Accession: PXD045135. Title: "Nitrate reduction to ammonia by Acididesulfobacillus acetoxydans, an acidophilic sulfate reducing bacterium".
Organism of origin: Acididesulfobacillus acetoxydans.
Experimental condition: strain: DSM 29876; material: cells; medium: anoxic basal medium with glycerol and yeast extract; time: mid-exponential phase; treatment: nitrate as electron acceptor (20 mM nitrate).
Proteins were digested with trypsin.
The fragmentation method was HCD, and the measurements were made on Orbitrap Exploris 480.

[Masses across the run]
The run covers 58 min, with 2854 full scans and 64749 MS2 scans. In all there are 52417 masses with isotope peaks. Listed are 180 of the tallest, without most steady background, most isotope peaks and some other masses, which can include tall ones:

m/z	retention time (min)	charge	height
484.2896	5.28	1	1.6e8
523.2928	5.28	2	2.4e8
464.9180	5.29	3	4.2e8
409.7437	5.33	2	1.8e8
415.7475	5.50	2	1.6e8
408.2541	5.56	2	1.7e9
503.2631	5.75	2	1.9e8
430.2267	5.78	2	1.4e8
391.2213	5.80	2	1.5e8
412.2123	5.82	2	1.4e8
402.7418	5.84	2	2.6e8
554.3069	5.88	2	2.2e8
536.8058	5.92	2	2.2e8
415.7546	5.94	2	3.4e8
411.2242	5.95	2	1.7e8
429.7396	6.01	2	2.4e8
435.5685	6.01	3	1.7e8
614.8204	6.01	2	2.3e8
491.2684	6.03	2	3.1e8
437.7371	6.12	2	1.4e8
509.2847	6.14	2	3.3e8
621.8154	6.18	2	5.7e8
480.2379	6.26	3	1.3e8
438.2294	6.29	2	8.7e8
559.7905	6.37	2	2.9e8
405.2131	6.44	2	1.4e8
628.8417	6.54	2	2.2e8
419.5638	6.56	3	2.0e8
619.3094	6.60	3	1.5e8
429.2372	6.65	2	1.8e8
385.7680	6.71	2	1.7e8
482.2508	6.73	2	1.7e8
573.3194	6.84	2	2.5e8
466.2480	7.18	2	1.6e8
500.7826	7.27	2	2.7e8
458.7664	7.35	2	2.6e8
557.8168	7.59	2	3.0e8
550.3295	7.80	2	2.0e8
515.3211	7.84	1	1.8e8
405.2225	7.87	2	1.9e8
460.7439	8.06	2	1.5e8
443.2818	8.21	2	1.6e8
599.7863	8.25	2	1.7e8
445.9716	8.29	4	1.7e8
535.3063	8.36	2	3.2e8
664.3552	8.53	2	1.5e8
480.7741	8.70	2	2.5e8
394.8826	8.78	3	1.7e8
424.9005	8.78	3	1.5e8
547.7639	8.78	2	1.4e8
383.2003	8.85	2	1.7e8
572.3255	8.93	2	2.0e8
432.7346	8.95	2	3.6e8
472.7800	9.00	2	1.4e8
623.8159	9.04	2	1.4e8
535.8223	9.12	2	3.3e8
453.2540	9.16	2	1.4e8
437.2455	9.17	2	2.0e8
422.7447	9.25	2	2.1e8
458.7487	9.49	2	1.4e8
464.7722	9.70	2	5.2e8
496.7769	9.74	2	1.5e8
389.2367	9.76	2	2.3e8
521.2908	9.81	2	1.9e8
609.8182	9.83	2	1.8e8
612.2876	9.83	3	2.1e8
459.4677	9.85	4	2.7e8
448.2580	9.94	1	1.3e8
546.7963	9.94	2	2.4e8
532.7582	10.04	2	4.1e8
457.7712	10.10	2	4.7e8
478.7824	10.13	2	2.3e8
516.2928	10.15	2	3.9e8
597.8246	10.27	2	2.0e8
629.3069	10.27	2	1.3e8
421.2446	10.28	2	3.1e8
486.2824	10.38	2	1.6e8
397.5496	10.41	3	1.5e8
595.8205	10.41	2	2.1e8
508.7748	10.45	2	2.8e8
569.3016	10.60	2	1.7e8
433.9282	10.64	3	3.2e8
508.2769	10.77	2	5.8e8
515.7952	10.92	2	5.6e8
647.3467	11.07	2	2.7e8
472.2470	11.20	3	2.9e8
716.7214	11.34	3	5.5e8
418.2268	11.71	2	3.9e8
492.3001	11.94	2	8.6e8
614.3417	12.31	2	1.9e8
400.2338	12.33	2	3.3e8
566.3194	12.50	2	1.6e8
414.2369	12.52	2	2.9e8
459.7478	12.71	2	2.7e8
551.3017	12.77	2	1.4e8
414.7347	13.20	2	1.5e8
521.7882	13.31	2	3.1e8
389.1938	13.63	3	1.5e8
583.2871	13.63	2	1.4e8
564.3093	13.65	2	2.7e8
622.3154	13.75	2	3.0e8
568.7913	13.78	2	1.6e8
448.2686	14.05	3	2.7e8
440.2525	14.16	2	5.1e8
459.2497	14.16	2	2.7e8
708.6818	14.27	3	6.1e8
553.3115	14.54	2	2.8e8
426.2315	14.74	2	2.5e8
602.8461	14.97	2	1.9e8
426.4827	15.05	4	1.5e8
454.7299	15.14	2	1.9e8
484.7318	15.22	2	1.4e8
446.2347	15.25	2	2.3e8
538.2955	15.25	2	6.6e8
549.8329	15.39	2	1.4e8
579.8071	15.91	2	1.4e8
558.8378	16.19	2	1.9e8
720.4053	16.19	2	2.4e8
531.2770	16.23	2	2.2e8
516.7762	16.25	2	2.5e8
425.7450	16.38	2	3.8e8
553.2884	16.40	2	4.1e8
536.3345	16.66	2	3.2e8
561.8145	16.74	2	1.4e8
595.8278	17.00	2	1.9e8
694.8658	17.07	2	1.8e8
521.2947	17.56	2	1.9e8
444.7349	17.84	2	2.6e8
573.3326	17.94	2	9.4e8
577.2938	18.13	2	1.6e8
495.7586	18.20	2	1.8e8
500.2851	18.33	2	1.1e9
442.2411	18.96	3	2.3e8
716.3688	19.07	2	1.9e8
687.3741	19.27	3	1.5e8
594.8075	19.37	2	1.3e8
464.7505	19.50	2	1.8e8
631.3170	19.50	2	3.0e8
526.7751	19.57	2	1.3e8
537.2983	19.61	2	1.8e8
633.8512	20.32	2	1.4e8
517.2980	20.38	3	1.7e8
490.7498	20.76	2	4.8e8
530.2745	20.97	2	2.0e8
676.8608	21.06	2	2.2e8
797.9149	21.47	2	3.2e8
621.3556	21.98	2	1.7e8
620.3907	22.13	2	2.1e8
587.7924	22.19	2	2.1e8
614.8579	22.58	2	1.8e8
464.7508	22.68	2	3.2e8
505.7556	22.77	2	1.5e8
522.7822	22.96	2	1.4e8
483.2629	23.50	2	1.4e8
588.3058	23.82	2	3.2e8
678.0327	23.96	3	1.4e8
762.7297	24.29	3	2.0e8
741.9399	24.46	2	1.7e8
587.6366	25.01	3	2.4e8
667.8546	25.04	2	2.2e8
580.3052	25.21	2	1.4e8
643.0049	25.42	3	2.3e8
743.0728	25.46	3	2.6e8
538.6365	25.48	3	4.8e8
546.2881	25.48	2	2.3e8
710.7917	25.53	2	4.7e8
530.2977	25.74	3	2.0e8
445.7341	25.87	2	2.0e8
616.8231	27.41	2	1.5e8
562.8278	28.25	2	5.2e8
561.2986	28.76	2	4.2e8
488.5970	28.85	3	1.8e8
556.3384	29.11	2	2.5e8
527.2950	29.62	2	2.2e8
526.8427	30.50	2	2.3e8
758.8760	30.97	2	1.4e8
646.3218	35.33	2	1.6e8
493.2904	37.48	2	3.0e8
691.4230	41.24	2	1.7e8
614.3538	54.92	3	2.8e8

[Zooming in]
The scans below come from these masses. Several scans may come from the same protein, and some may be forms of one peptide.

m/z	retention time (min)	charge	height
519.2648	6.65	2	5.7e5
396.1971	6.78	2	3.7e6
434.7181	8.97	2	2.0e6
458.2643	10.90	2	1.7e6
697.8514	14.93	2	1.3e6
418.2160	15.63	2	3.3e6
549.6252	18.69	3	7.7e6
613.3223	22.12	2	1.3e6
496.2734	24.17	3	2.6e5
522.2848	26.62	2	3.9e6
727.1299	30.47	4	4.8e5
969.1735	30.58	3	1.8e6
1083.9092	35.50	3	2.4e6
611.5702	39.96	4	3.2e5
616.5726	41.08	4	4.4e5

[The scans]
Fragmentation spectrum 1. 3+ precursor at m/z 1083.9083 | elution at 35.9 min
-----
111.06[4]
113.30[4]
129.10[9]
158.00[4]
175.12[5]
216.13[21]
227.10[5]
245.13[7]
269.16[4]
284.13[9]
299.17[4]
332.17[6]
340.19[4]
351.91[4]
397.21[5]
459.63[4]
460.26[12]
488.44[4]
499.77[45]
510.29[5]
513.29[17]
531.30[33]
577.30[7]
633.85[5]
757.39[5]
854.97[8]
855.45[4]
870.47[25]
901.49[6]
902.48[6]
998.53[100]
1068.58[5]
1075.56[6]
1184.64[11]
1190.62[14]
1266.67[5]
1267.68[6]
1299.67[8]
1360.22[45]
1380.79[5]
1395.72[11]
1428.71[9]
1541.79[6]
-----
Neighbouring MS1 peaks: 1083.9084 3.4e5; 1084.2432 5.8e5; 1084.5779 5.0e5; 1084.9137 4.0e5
Fragment matches:
ion	m/z
y1	175.12
internal SK	216.13
internal PE	227.10
b2	245.13
internal PAD	284.13
b3	332.17
internal PEI	340.19
internal IPAD	397.21
b4	460.26
y9^2	499.77
b5-18	513.29
b5	531.30
b11^2	577.30
b12^2	633.85
b7	757.39
b16^2	854.97
b8	870.47
y8	901.49
b17-18^2	902.48
y9	998.53
y11	1184.64
y22^2	1190.62
b12	1266.67
b12 13C	1267.68
y12	1299.67
y25^2	1360.22
y26^2	1395.72
y13	1428.71
y14	1541.79
Hits:
1. MISKAPEIPADIITLDLEDSVPPAEKETAR [99%]
Source protein: Citrate lyase beta subunit-like (DEACI_2824, A0A8S0XZ75)

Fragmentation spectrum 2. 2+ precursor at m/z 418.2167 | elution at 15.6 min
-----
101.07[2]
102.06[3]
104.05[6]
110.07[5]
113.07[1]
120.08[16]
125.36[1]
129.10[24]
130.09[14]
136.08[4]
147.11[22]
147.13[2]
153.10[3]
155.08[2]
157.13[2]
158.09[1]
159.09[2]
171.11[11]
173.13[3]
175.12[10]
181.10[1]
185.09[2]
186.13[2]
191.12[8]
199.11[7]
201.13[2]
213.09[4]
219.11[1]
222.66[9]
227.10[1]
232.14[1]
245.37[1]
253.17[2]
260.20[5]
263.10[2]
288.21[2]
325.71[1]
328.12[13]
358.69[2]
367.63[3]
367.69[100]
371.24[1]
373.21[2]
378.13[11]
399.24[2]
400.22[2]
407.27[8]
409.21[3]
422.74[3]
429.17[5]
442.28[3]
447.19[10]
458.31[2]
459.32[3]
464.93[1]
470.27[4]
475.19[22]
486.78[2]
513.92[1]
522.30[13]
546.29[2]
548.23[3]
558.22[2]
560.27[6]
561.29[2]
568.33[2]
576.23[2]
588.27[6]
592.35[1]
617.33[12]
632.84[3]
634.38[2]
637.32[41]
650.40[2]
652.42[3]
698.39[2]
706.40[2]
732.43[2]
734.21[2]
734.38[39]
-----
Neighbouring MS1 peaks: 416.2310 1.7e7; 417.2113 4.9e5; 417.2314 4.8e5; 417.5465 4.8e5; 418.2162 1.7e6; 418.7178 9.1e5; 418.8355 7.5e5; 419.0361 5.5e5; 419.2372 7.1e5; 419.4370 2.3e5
Fragment matches:
ion	m/z
immonium F	120.08
y1-18	129.10
y1-17	130.09
y1	147.11
a2	171.11
b2-18	181.10
internal PD-28	185.09
b2	199.11
internal PD	213.09
y2	260.20
internal DF	263.10
internal PDD	328.12
y6-18^2	358.69
y6^2	367.69
internal DDF	378.13
y3	407.27
p-18^2	409.21
b4	429.17
internal PDDF	475.19
y4	522.30
a5	548.23
b5-18	558.22
b5	576.23
internal PDDFI	588.27
y5	637.32
y6	734.38
Hits:
1. TPDDFIK [99%]
Source protein: Dimethyl sulfoxide reductase DmsA (DEACI_1722, A0A8S0WHC7)

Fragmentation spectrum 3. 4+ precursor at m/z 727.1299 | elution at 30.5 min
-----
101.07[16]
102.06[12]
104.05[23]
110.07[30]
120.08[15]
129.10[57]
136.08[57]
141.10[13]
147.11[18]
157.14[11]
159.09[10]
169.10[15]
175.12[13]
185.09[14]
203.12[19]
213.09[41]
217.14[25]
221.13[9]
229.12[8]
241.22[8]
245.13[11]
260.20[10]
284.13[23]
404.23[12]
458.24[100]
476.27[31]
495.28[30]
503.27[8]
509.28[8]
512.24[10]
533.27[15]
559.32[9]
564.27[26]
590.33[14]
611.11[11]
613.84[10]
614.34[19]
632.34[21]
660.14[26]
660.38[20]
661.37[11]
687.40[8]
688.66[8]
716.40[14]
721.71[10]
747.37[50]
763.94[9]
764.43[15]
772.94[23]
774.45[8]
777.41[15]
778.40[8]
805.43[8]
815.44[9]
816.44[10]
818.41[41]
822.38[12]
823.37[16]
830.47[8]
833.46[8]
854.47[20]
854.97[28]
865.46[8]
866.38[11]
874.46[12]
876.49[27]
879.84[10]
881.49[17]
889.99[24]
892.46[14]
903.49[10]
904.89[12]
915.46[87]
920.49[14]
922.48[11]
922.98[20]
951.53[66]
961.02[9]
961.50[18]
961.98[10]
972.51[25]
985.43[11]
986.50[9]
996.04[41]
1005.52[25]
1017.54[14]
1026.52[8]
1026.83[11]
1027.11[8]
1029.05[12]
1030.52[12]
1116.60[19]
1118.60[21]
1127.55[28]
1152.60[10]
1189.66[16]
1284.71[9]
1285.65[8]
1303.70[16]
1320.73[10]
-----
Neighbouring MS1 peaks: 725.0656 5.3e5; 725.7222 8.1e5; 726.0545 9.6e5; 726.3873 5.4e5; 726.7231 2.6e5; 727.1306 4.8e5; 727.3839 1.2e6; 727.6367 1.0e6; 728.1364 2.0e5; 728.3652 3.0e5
Fragment matches:
ion	m/z
immonium Q	101.07
immonium E	102.06
immonium M	104.05
immonium H	110.07
y1-18	129.10
immonium Y	136.08
internal AP-28	141.10
y1	147.11
immonium W	159.09
internal AP	169.10
internal PD-28	185.09
internal PD	213.09
a2	217.14
internal VE	229.12
b2	245.13
internal APD	284.13
y3	404.23
y8^2	458.24
b4	495.28
b9^2	503.27
internal PADVE	512.24
y4	533.27
y10^2	564.27
y5-18	614.34
y5	632.34
b13^2	716.40
y6	747.37
b14-18^2	763.94
b14-17^2	764.43
b14^2	772.94
b7	777.41
y7	818.41
b15^2	854.47
b15^2 13C	854.97
b8	876.49
b16-17^2	881.49
b16^2	889.99
y8	915.46
b25^3	920.49
b18^2	996.04
b9	1005.52
b10	1118.60
y10	1127.55
b11	1189.66
b12	1303.70
Hits:
1. MIIHPGQVELANKLYAPDPADVEWAK [99%]
Source protein: Citrate lyase beta subunit-like (DEACI_2824, A0A8S0XZ75)

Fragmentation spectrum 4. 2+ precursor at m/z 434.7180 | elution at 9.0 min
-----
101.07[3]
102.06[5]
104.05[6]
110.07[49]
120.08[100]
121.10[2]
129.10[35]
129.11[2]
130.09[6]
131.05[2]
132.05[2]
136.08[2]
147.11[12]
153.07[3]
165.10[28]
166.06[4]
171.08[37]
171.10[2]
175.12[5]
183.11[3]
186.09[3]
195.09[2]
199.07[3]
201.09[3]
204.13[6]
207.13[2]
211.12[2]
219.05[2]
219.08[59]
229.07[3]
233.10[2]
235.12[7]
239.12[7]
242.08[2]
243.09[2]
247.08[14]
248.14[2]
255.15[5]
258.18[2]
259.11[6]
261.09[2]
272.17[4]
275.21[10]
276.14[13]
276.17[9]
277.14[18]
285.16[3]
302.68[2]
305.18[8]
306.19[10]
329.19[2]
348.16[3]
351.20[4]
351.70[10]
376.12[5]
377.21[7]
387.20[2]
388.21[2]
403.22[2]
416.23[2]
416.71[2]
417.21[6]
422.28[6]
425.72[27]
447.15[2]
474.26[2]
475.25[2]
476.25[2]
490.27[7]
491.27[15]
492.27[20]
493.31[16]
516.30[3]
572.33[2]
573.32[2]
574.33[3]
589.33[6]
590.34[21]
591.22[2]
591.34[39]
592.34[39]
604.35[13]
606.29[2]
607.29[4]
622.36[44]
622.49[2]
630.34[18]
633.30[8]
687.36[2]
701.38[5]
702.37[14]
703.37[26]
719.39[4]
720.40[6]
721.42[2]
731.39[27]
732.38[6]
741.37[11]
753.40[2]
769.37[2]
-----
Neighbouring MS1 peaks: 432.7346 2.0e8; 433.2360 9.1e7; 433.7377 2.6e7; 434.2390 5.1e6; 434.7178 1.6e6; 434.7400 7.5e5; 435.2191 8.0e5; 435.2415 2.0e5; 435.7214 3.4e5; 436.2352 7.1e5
Fragment matches:
ion	m/z
immonium E	102.06
immonium M	104.05
immonium F	120.08
y1-18	129.10
y1-17	130.09
y1	147.11
a2	219.08
b2-18	229.07
b2	247.08
y2-17	258.18
y2	275.21
y5-18^2	302.68
internal EAF	348.16
b3	376.12
y6^2	377.21
y3	422.28
b4	447.15
internal EAFK	476.25
y4	493.31
y5-18	604.35
y5	622.36
y6	753.40
Hits:
1. DMEAFKK [99%]
Source protein: Citrate lyase beta subunit-like (DEACI_2824, A0A8S0XZ75)

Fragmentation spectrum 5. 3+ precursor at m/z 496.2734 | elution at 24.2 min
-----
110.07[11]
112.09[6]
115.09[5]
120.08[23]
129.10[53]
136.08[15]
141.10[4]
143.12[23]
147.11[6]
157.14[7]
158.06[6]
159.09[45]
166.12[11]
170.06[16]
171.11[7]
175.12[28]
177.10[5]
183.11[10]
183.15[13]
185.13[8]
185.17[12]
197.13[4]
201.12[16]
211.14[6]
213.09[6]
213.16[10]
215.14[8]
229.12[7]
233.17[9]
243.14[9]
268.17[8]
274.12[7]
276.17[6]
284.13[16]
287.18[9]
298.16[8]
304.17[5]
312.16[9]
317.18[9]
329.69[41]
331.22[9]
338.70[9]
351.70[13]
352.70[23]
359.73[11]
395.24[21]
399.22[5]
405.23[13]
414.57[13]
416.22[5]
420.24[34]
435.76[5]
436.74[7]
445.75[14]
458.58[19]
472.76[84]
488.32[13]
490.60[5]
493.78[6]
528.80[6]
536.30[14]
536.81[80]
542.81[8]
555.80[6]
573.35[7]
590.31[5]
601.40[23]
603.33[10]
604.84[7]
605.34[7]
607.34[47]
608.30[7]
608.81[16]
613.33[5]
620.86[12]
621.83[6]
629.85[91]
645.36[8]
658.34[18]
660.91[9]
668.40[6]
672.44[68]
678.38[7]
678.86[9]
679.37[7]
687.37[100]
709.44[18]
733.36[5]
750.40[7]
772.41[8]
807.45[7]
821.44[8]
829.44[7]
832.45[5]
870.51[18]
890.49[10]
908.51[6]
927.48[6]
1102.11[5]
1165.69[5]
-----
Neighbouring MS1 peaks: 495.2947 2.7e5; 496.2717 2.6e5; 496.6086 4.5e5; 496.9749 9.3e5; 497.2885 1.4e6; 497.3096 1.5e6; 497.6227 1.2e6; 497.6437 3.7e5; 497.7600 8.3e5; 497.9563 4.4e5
Fragment matches:
ion	m/z
immonium R-17	112.09
immonium W	159.09
y2^2	166.12
y1	175.12
a2	201.12
b2	229.12
y4^2	287.18
y2	331.22
y5^2	351.70
y6^2	416.22
y9^3	420.24
y10^3	458.58
y7^2	472.76
p-17^3	490.60
y8^2	536.81
y4	573.35
y9^2	629.85
y10-17^2	678.86
y10^2	687.37
Hits:
1. LDWKLEELERR [99%]
Source protein: Citrate lyase beta subunit-like (DEACI_2824, A0A8S0XZ75)
Probable co-eluting peptide: APARPNPIALTLVR (3+), giving y4 488.32, y5 601.40, b6 607.34, y6 672.44

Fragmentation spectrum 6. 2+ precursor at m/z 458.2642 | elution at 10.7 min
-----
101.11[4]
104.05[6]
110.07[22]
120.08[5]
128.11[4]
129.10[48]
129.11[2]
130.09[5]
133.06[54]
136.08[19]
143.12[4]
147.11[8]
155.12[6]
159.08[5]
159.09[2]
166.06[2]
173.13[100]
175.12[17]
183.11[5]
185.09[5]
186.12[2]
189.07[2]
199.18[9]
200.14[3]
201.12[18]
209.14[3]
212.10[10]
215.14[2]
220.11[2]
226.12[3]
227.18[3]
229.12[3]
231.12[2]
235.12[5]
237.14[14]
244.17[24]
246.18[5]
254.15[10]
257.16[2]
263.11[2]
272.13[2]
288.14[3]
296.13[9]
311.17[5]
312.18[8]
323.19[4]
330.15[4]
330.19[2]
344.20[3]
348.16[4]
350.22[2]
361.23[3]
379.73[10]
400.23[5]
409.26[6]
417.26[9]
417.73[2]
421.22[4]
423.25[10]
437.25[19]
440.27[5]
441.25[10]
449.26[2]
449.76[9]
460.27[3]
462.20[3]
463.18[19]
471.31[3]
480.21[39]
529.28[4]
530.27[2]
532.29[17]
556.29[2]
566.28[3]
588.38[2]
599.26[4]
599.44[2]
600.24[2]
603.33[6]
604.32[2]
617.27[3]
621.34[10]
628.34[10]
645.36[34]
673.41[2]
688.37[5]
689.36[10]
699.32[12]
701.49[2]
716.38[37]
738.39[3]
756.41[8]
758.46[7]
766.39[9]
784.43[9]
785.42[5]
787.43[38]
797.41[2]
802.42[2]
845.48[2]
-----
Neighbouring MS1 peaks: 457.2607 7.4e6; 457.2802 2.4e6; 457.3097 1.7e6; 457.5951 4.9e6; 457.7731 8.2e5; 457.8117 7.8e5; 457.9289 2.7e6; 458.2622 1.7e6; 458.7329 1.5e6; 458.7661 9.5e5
Fragment matches:
ion	m/z
a1	101.11
immonium R	129.11
immonium W	159.09
y1	175.12
b2-17	183.11
b2	200.14
b3-17	254.15
y2-17	272.13
p-18^2	449.26
p-17^2	449.76
y6	716.38
y7	787.43
Hits:
1. KAAWGINR [85%]
Source protein: Uncharacterized protein (DEACI_0070, A0A8S0W1K7)

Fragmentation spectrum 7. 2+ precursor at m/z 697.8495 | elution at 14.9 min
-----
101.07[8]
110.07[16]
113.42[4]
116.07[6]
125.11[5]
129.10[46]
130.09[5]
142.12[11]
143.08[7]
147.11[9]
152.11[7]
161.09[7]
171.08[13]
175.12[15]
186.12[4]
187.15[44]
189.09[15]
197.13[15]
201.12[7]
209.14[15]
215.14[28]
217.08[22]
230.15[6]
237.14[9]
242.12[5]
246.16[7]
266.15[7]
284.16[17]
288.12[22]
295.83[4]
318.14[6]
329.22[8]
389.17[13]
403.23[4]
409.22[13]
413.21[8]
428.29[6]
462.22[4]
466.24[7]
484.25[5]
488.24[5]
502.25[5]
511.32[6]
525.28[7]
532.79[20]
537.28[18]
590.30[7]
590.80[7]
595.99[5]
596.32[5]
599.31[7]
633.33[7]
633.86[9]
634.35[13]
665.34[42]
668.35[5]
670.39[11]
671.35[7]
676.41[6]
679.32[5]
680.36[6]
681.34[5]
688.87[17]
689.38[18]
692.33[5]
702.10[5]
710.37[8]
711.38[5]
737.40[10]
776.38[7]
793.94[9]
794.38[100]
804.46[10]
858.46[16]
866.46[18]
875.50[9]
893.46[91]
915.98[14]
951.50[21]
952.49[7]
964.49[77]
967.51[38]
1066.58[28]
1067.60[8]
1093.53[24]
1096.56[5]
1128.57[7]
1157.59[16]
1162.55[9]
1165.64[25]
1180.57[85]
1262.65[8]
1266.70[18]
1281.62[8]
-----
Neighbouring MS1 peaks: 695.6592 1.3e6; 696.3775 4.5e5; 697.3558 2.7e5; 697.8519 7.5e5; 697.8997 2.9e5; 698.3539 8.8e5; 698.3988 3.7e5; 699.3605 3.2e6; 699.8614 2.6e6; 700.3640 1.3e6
Fragment matches:
ion	m/z
immonium Q	101.07
internal TS-28	161.09
internal TS-18	171.08
y1	175.12
a2	187.15
internal TS	189.09
b2-18	197.13
b2	215.14
internal SE	217.08
y2	246.16
b3-18	284.16
internal SEA	288.12
internal TSEA	389.17
y3	409.22
b4-18	413.21
b5-18	484.25
b5	502.25
y4	537.28
y5	665.34
y6-18	776.38
y6	794.38
y7	893.46
y8	964.49
y9	1093.53
y10-18	1162.55
y10	1180.57
y11	1281.62
Hits:
1. LTSEAVEQQYAR [90%]
Source protein: Citrate lyase beta subunit-like (DEACI_2824, A0A8S0XZ75)
Probable co-eluting peptide: KTVVTGVEMFRK (2+), giving y1 147.11, b2 230.15, b4 428.29, y5 710.37, y7 866.46, y8 967.51, y9 1066.58, y10 1165.64, y11 1266.70

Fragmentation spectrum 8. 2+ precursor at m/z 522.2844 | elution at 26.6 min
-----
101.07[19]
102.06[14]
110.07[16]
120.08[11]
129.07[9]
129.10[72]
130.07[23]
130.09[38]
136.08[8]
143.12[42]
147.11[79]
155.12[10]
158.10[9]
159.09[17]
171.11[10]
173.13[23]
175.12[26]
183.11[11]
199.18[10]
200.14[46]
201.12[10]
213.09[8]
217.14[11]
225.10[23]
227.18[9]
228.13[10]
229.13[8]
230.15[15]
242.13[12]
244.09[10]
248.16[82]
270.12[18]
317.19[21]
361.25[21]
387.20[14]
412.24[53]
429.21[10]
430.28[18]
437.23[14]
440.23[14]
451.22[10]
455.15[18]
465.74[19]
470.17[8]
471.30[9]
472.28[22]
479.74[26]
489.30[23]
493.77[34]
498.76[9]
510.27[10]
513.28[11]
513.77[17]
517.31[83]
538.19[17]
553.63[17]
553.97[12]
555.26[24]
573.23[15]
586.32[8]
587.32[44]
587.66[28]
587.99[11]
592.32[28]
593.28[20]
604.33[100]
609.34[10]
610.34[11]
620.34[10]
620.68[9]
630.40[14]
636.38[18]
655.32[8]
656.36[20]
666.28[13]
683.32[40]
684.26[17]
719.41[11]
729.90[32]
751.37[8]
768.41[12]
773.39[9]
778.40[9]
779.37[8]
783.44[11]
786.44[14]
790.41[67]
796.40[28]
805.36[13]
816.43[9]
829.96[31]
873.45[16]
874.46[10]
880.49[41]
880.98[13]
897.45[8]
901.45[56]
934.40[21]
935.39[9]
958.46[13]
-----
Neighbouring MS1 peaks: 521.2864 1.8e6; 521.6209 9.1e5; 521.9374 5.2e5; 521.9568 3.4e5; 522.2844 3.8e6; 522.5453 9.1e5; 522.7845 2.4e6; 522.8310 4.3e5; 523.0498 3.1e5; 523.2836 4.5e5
Fragment matches:
ion	m/z
immonium Q	101.07
y1-18	129.10
y1-17	130.09
a2	143.12
y1	147.11
immonium W	159.09
b2	171.11
y2-18	230.15
y2	248.16
y3	361.25
y6-17^2	387.20
a4	412.24
y7^2	437.23
b4	440.23
y4-18	471.30
y4-17	472.28
y4	489.30
y8^2	493.77
p-18^2	513.28
p-17^2	513.77
b5	555.26
y5-18	586.32
y5	604.33
a6	655.32
b6	683.32
a7	768.41
b7-17	779.37
y6	790.41
b7	796.40
y7	873.45
b8	897.45
Hits:
1. GLT[-18.0106]WDQLTK [90%]
Source protein: Dimethyl sulfoxide reductase DmsA (DEACI_1722, A0A8S0WHC7)

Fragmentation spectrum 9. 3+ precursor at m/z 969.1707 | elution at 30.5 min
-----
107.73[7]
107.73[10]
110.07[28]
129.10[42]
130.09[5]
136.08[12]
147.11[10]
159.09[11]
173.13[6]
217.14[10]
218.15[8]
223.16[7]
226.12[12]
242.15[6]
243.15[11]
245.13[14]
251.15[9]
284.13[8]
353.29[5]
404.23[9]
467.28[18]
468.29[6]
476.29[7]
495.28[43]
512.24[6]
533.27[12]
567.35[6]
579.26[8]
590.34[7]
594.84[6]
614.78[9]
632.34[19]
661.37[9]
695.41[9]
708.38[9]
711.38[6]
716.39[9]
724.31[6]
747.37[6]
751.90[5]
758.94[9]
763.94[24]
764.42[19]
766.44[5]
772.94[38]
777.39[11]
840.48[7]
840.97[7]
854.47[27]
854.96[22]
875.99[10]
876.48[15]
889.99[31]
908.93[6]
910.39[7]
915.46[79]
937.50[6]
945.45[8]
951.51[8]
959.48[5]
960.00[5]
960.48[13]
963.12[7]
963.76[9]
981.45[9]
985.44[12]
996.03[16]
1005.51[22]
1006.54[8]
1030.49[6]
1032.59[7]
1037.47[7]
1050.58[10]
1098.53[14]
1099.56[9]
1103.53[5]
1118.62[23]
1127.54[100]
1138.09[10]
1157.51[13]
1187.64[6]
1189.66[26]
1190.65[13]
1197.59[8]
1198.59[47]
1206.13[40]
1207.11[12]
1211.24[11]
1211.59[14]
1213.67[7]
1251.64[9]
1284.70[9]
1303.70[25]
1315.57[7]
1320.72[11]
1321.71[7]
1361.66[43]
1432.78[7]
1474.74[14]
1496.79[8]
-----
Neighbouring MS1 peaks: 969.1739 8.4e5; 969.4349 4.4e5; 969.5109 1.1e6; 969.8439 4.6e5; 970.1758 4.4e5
Same neutral mass as scan 3, in a different charge state and at about the same time. Recurring here: scan 3's b18^2, y1, y3, y4, y5, y6, y8 and y10.
Fragment matches:
ion	m/z
immonium H	110.07
y1-18	129.10
y1-17	130.09
immonium Y	136.08
y1	147.11
immonium W	159.09
a2	217.14
y2	218.15
internal IH-28	223.16
internal NK	243.15
b2	245.13
internal IH	251.15
internal APD	284.13
y3	404.23
a4	467.28
internal KLYA	476.29
b4	495.28
internal PADVE	512.24
y4	533.27
y5	632.34
b13^2	716.39
y6	747.37
b14-18^2	763.94
b14-17^2	764.42
b14^2	772.94
b15^2	854.47
b8	876.48
b16^2	889.99
y8	915.46
b18^2	996.03
b9	1005.51
y9	1030.49
b10	1118.62
y10	1127.54
b11	1189.66
y22-17^2	1197.59
y11	1198.59
y22^2	1206.13
b23^2	1251.64
b12	1303.70
y12	1361.66
y13	1474.74
Hits:
1. MIIHPGQVELANKLYAPDPADVEWAK [99%]
Source protein: Citrate lyase beta subunit-like (DEACI_2824, A0A8S0XZ75)

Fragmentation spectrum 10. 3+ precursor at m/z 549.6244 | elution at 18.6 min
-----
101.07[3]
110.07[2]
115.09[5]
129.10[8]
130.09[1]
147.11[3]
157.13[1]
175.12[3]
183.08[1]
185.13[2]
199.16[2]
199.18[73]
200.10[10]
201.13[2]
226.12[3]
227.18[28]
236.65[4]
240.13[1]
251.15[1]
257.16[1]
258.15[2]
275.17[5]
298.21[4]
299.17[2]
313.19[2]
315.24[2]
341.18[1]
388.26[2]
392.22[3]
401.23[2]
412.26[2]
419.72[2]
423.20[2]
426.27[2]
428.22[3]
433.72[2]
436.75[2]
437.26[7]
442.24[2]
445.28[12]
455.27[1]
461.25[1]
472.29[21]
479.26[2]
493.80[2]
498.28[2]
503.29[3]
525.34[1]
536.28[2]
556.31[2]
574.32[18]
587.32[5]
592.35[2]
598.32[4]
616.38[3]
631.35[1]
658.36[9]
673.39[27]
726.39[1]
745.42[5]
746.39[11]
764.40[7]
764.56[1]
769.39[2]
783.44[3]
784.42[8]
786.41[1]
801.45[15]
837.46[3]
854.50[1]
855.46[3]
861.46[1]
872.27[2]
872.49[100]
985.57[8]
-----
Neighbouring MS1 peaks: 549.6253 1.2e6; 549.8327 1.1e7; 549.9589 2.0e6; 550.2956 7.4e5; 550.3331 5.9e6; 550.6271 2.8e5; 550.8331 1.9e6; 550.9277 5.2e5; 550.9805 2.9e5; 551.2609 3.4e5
Fragment matches:
ion	m/z
immonium Q	101.07
immonium H	110.07
y1	175.12
a2	201.13
y4^2	236.65
b4^2	240.13
y2-17	257.16
y8-17^2	433.72
y8^2	442.24
y4-17	455.27
b4-18	461.25
y4	472.29
b4	479.26
y5	587.32
b5	592.35
b6-18	631.35
y6	658.36
b7-18	746.39
b7	764.40
y7-17	769.39
y7	786.41
b8	861.46
Hits:
1. EVLHIGDPQADPTVR [99%]
Source protein: Dimethyl sulfoxide reductase DmsA (DEACI_1722, A0A8S0WHC7)
Probable co-eluting peptide: LIAQVEGLQK (2+), giving y1 147.11, b2 227.18, y2 275.17, b3 298.21, y3 388.26, b4 426.27, y4 445.28, b5 525.34, y5 574.32, y6 673.39, y7 801.45, y8 872.49, y9 985.57

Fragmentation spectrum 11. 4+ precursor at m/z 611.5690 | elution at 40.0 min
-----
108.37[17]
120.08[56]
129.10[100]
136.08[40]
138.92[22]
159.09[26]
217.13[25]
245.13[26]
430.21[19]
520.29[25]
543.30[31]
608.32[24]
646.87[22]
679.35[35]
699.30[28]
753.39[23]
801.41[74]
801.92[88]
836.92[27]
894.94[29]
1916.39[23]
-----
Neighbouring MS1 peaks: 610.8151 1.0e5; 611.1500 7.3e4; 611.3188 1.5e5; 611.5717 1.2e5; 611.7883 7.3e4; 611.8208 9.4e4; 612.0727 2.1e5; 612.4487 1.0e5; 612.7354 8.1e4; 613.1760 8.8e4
Fragment matches:
ion	m/z
immonium F	120.08
y1-18	129.10
b6	543.30
y11^2	679.35
y6	753.39
y13^2	801.41
y13^2 13C	801.92
y14^2	836.92
Hits:
1. MAGIVAIDAPFVDFKDMEAFKK [60%]
Source protein: Citrate lyase beta subunit-like (DEACI_2824, A0A8S0XZ75), if the peptide is right

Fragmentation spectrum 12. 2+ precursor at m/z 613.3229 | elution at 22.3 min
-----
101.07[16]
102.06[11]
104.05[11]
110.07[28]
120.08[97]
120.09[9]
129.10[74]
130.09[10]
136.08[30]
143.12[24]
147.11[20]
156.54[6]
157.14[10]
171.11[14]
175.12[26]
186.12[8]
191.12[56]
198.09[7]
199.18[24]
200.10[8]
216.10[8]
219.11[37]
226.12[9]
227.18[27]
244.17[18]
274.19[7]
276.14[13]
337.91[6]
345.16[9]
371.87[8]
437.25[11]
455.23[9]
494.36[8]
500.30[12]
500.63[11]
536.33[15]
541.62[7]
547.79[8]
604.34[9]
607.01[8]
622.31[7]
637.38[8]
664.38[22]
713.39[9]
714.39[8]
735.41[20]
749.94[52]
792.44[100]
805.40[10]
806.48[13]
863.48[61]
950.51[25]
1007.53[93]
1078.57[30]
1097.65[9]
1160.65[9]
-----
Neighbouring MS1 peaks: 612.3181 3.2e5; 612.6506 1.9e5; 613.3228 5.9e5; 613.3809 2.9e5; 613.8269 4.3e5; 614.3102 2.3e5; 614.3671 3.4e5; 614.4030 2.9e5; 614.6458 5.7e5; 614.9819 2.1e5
Fragment matches:
ion	m/z
immonium Q	101.07
immonium F	120.08
immonium Y	136.08
y1	175.12
a2	191.12
internal AGS-18	198.09
internal AQ	200.10
internal AGS	216.10
b2	219.11
y2	274.19
b3	276.14
b4-18	345.16
y3	437.25
y4	536.33
y5	664.38
y6	735.41
y7	792.44
y8	863.48
y9	950.51
y10	1007.53
y11	1078.57
Hits:
1. FAGSAGAQVYVR [99%]
Source protein: Citrate lyase beta subunit-like (DEACI_2824, A0A8S0XZ75)

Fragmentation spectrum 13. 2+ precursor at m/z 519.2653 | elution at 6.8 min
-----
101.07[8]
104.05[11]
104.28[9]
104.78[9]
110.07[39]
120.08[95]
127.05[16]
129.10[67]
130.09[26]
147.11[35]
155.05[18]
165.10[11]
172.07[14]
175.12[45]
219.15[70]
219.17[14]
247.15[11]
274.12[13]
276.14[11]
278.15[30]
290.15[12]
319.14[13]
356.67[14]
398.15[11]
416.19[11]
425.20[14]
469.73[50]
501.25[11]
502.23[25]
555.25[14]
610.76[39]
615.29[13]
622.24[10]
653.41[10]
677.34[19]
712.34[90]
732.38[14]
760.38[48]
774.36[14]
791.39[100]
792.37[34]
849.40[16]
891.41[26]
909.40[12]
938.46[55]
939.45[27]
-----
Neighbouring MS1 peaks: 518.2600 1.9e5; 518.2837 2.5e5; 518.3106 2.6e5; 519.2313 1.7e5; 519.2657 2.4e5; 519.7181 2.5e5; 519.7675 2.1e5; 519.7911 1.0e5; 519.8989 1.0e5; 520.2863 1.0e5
Fragment matches:
ion	m/z
immonium M	104.05
immonium F	120.08
y1-18	129.10
y1-17	130.09
y1	147.11
internal NG	172.07
a2	219.15
b2	247.15
y2	278.15
y8^2	469.73
y6	677.34
a7	732.38
b7	760.38
y7-17	774.36
y7	791.39
b8	891.41
y8	938.46
Hits:
1. VFNGRGEMK [99%]
Source protein: Dimethyl sulfoxide reductase DmsA (DEACI_1722, A0A8S0WHC7)

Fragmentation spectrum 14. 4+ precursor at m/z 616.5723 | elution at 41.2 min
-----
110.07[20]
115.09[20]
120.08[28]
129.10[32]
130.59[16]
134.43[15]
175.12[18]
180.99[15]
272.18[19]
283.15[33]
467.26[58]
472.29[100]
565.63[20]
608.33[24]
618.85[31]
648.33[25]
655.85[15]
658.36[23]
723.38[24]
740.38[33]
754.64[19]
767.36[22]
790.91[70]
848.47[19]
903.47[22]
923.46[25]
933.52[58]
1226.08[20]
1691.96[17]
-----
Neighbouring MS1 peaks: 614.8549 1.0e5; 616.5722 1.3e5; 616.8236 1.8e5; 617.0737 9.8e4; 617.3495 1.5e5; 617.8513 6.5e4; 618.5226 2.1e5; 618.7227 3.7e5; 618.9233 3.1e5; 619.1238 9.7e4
Compared with scan 10, this peptide measures about 816.41 Da heavier. The peaks in common include that scan's y1, y4 and y6. Moved by the same mass, divided by the ion's charge: scan 10's b4^2 to 648.33 (b11^2 here).
Fragment matches:
ion	m/z
immonium H	110.07
immonium F	120.08
y1	175.12
y4	472.29
b11^2	648.33
y6	658.36
b14^2	790.91
b16^2	903.47
Hits:
1. TPDDFIKEVLHIGDPQADPTVR [60%]
Source protein: Dimethyl sulfoxide reductase DmsA (DEACI_1722, A0A8S0WHC7), if the peptide is right

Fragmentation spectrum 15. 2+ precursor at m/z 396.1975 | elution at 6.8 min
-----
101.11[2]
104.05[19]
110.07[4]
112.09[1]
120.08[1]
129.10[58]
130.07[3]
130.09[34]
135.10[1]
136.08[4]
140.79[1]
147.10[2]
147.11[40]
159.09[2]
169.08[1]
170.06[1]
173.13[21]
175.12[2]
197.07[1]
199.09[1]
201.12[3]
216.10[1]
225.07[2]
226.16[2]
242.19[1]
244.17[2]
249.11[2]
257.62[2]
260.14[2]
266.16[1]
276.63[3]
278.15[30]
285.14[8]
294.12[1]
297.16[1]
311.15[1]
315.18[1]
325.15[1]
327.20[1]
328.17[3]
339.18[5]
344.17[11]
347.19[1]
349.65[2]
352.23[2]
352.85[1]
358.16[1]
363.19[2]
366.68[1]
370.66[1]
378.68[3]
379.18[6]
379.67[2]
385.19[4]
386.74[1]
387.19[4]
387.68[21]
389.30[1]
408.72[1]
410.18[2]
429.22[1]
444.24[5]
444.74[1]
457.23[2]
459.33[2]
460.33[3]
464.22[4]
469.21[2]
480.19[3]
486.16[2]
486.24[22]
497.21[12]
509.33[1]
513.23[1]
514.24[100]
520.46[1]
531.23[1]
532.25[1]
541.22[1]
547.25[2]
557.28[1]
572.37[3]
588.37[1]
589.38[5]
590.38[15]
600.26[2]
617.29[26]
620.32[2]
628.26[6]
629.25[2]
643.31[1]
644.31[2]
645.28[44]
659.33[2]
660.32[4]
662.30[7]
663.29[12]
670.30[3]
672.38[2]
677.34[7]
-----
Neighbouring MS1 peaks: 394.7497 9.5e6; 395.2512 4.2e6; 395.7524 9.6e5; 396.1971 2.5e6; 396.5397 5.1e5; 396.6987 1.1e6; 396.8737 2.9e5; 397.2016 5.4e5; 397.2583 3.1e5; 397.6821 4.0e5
Relative to scan 13, this peptide measures about 246.14 Da lighter. Shared peaks include that scan's y1, y2 and y6. Shifted by that mass: scan 13's b7 to 514.24 (b5 here), b8 to 645.28 (b6 here).
Fragment matches:
ion	m/z
immonium K	101.11
immonium M	104.05
immonium R-17	112.09
y1-18	129.10
y1-17	130.09
y1	147.11
b5^2	257.62
y2-18	260.14
y2	278.15
b3-17	311.15
b3	328.17
y6^2	339.18
b4	385.19
p-18^2	387.19
p-17^2	387.68
y4	464.22
a5	486.24
b5-17	497.21
b5	514.24
a6	617.29
y5	620.32
b6-17	628.26
b6	645.28
y6-18	659.33
y6	677.34
Hits:
1. NGRGEMK [99%]
Source protein: Dimethyl sulfoxide reductase DmsA (DEACI_1722, A0A8S0WHC7)

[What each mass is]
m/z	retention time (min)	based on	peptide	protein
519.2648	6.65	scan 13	VFNGRGEMK	Dimethyl sulfoxide reductase DmsA (A0A8S0WHC7)
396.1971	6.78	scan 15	NGRGEMK	Dimethyl sulfoxide reductase DmsA (A0A8S0WHC7)
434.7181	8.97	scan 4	DMEAFKK	Citrate lyase beta subunit-like (A0A8S0XZ75)
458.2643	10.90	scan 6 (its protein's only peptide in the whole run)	KAAWGINR	Uncharacterized protein (A0A8S0W1K7) (rests on one peptide)
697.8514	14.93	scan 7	LTSEAVEQQYAR	Citrate lyase beta subunit-like (A0A8S0XZ75)
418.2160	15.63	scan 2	TPDDFIK	Dimethyl sulfoxide reductase DmsA (A0A8S0WHC7)
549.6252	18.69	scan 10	EVLHIGDPQADPTVR	Dimethyl sulfoxide reductase DmsA (A0A8S0WHC7)
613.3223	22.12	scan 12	FAGSAGAQVYVR	Citrate lyase beta subunit-like (A0A8S0XZ75)
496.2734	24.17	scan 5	LDWKLEELERR	Citrate lyase beta subunit-like (A0A8S0XZ75)
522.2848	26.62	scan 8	GLT[-18.0106]WDQLTK	Dimethyl sulfoxide reductase DmsA (A0A8S0WHC7)
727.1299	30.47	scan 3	MIIHPGQVELANKLYAPDPADVEWAK	Citrate lyase beta subunit-like (A0A8S0XZ75)
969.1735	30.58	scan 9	MIIHPGQVELANKLYAPDPADVEWAK	Citrate lyase beta subunit-like (A0A8S0XZ75)
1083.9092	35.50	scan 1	MISKAPEIPADIITLDLEDSVPPAEKETAR	Citrate lyase beta subunit-like (A0A8S0XZ75)
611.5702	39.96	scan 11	MAGIVAIDAPFVDFKDMEAFKK (uncertain)	Citrate lyase beta subunit-like (A0A8S0XZ75), if the peptide is right
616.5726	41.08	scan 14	TPDDFIKEVLHIGDPQADPTVR (uncertain)	Dimethyl sulfoxide reductase DmsA (A0A8S0WHC7), if the peptide is right

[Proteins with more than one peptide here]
- Scans 1, 3, 4, 5, 7, 9 and 12: 6 peptides of Citrate lyase beta subunit-like (DEACI_2824, A0A8S0XZ75). These scans cover residues 17-46, 55-66, 104-114, 165-176, 200-206 and 220-245 of its 294 residues. Scan 11 may belong here too.
- Scans 2, 8, 10, 13 and 15: 5 peptides of Dimethyl sulfoxide reductase DmsA (DEACI_1722, A0A8S0WHC7). These scans cover residues 604-634 and 748-756 of its 826 residues. Scan 14 may belong here too.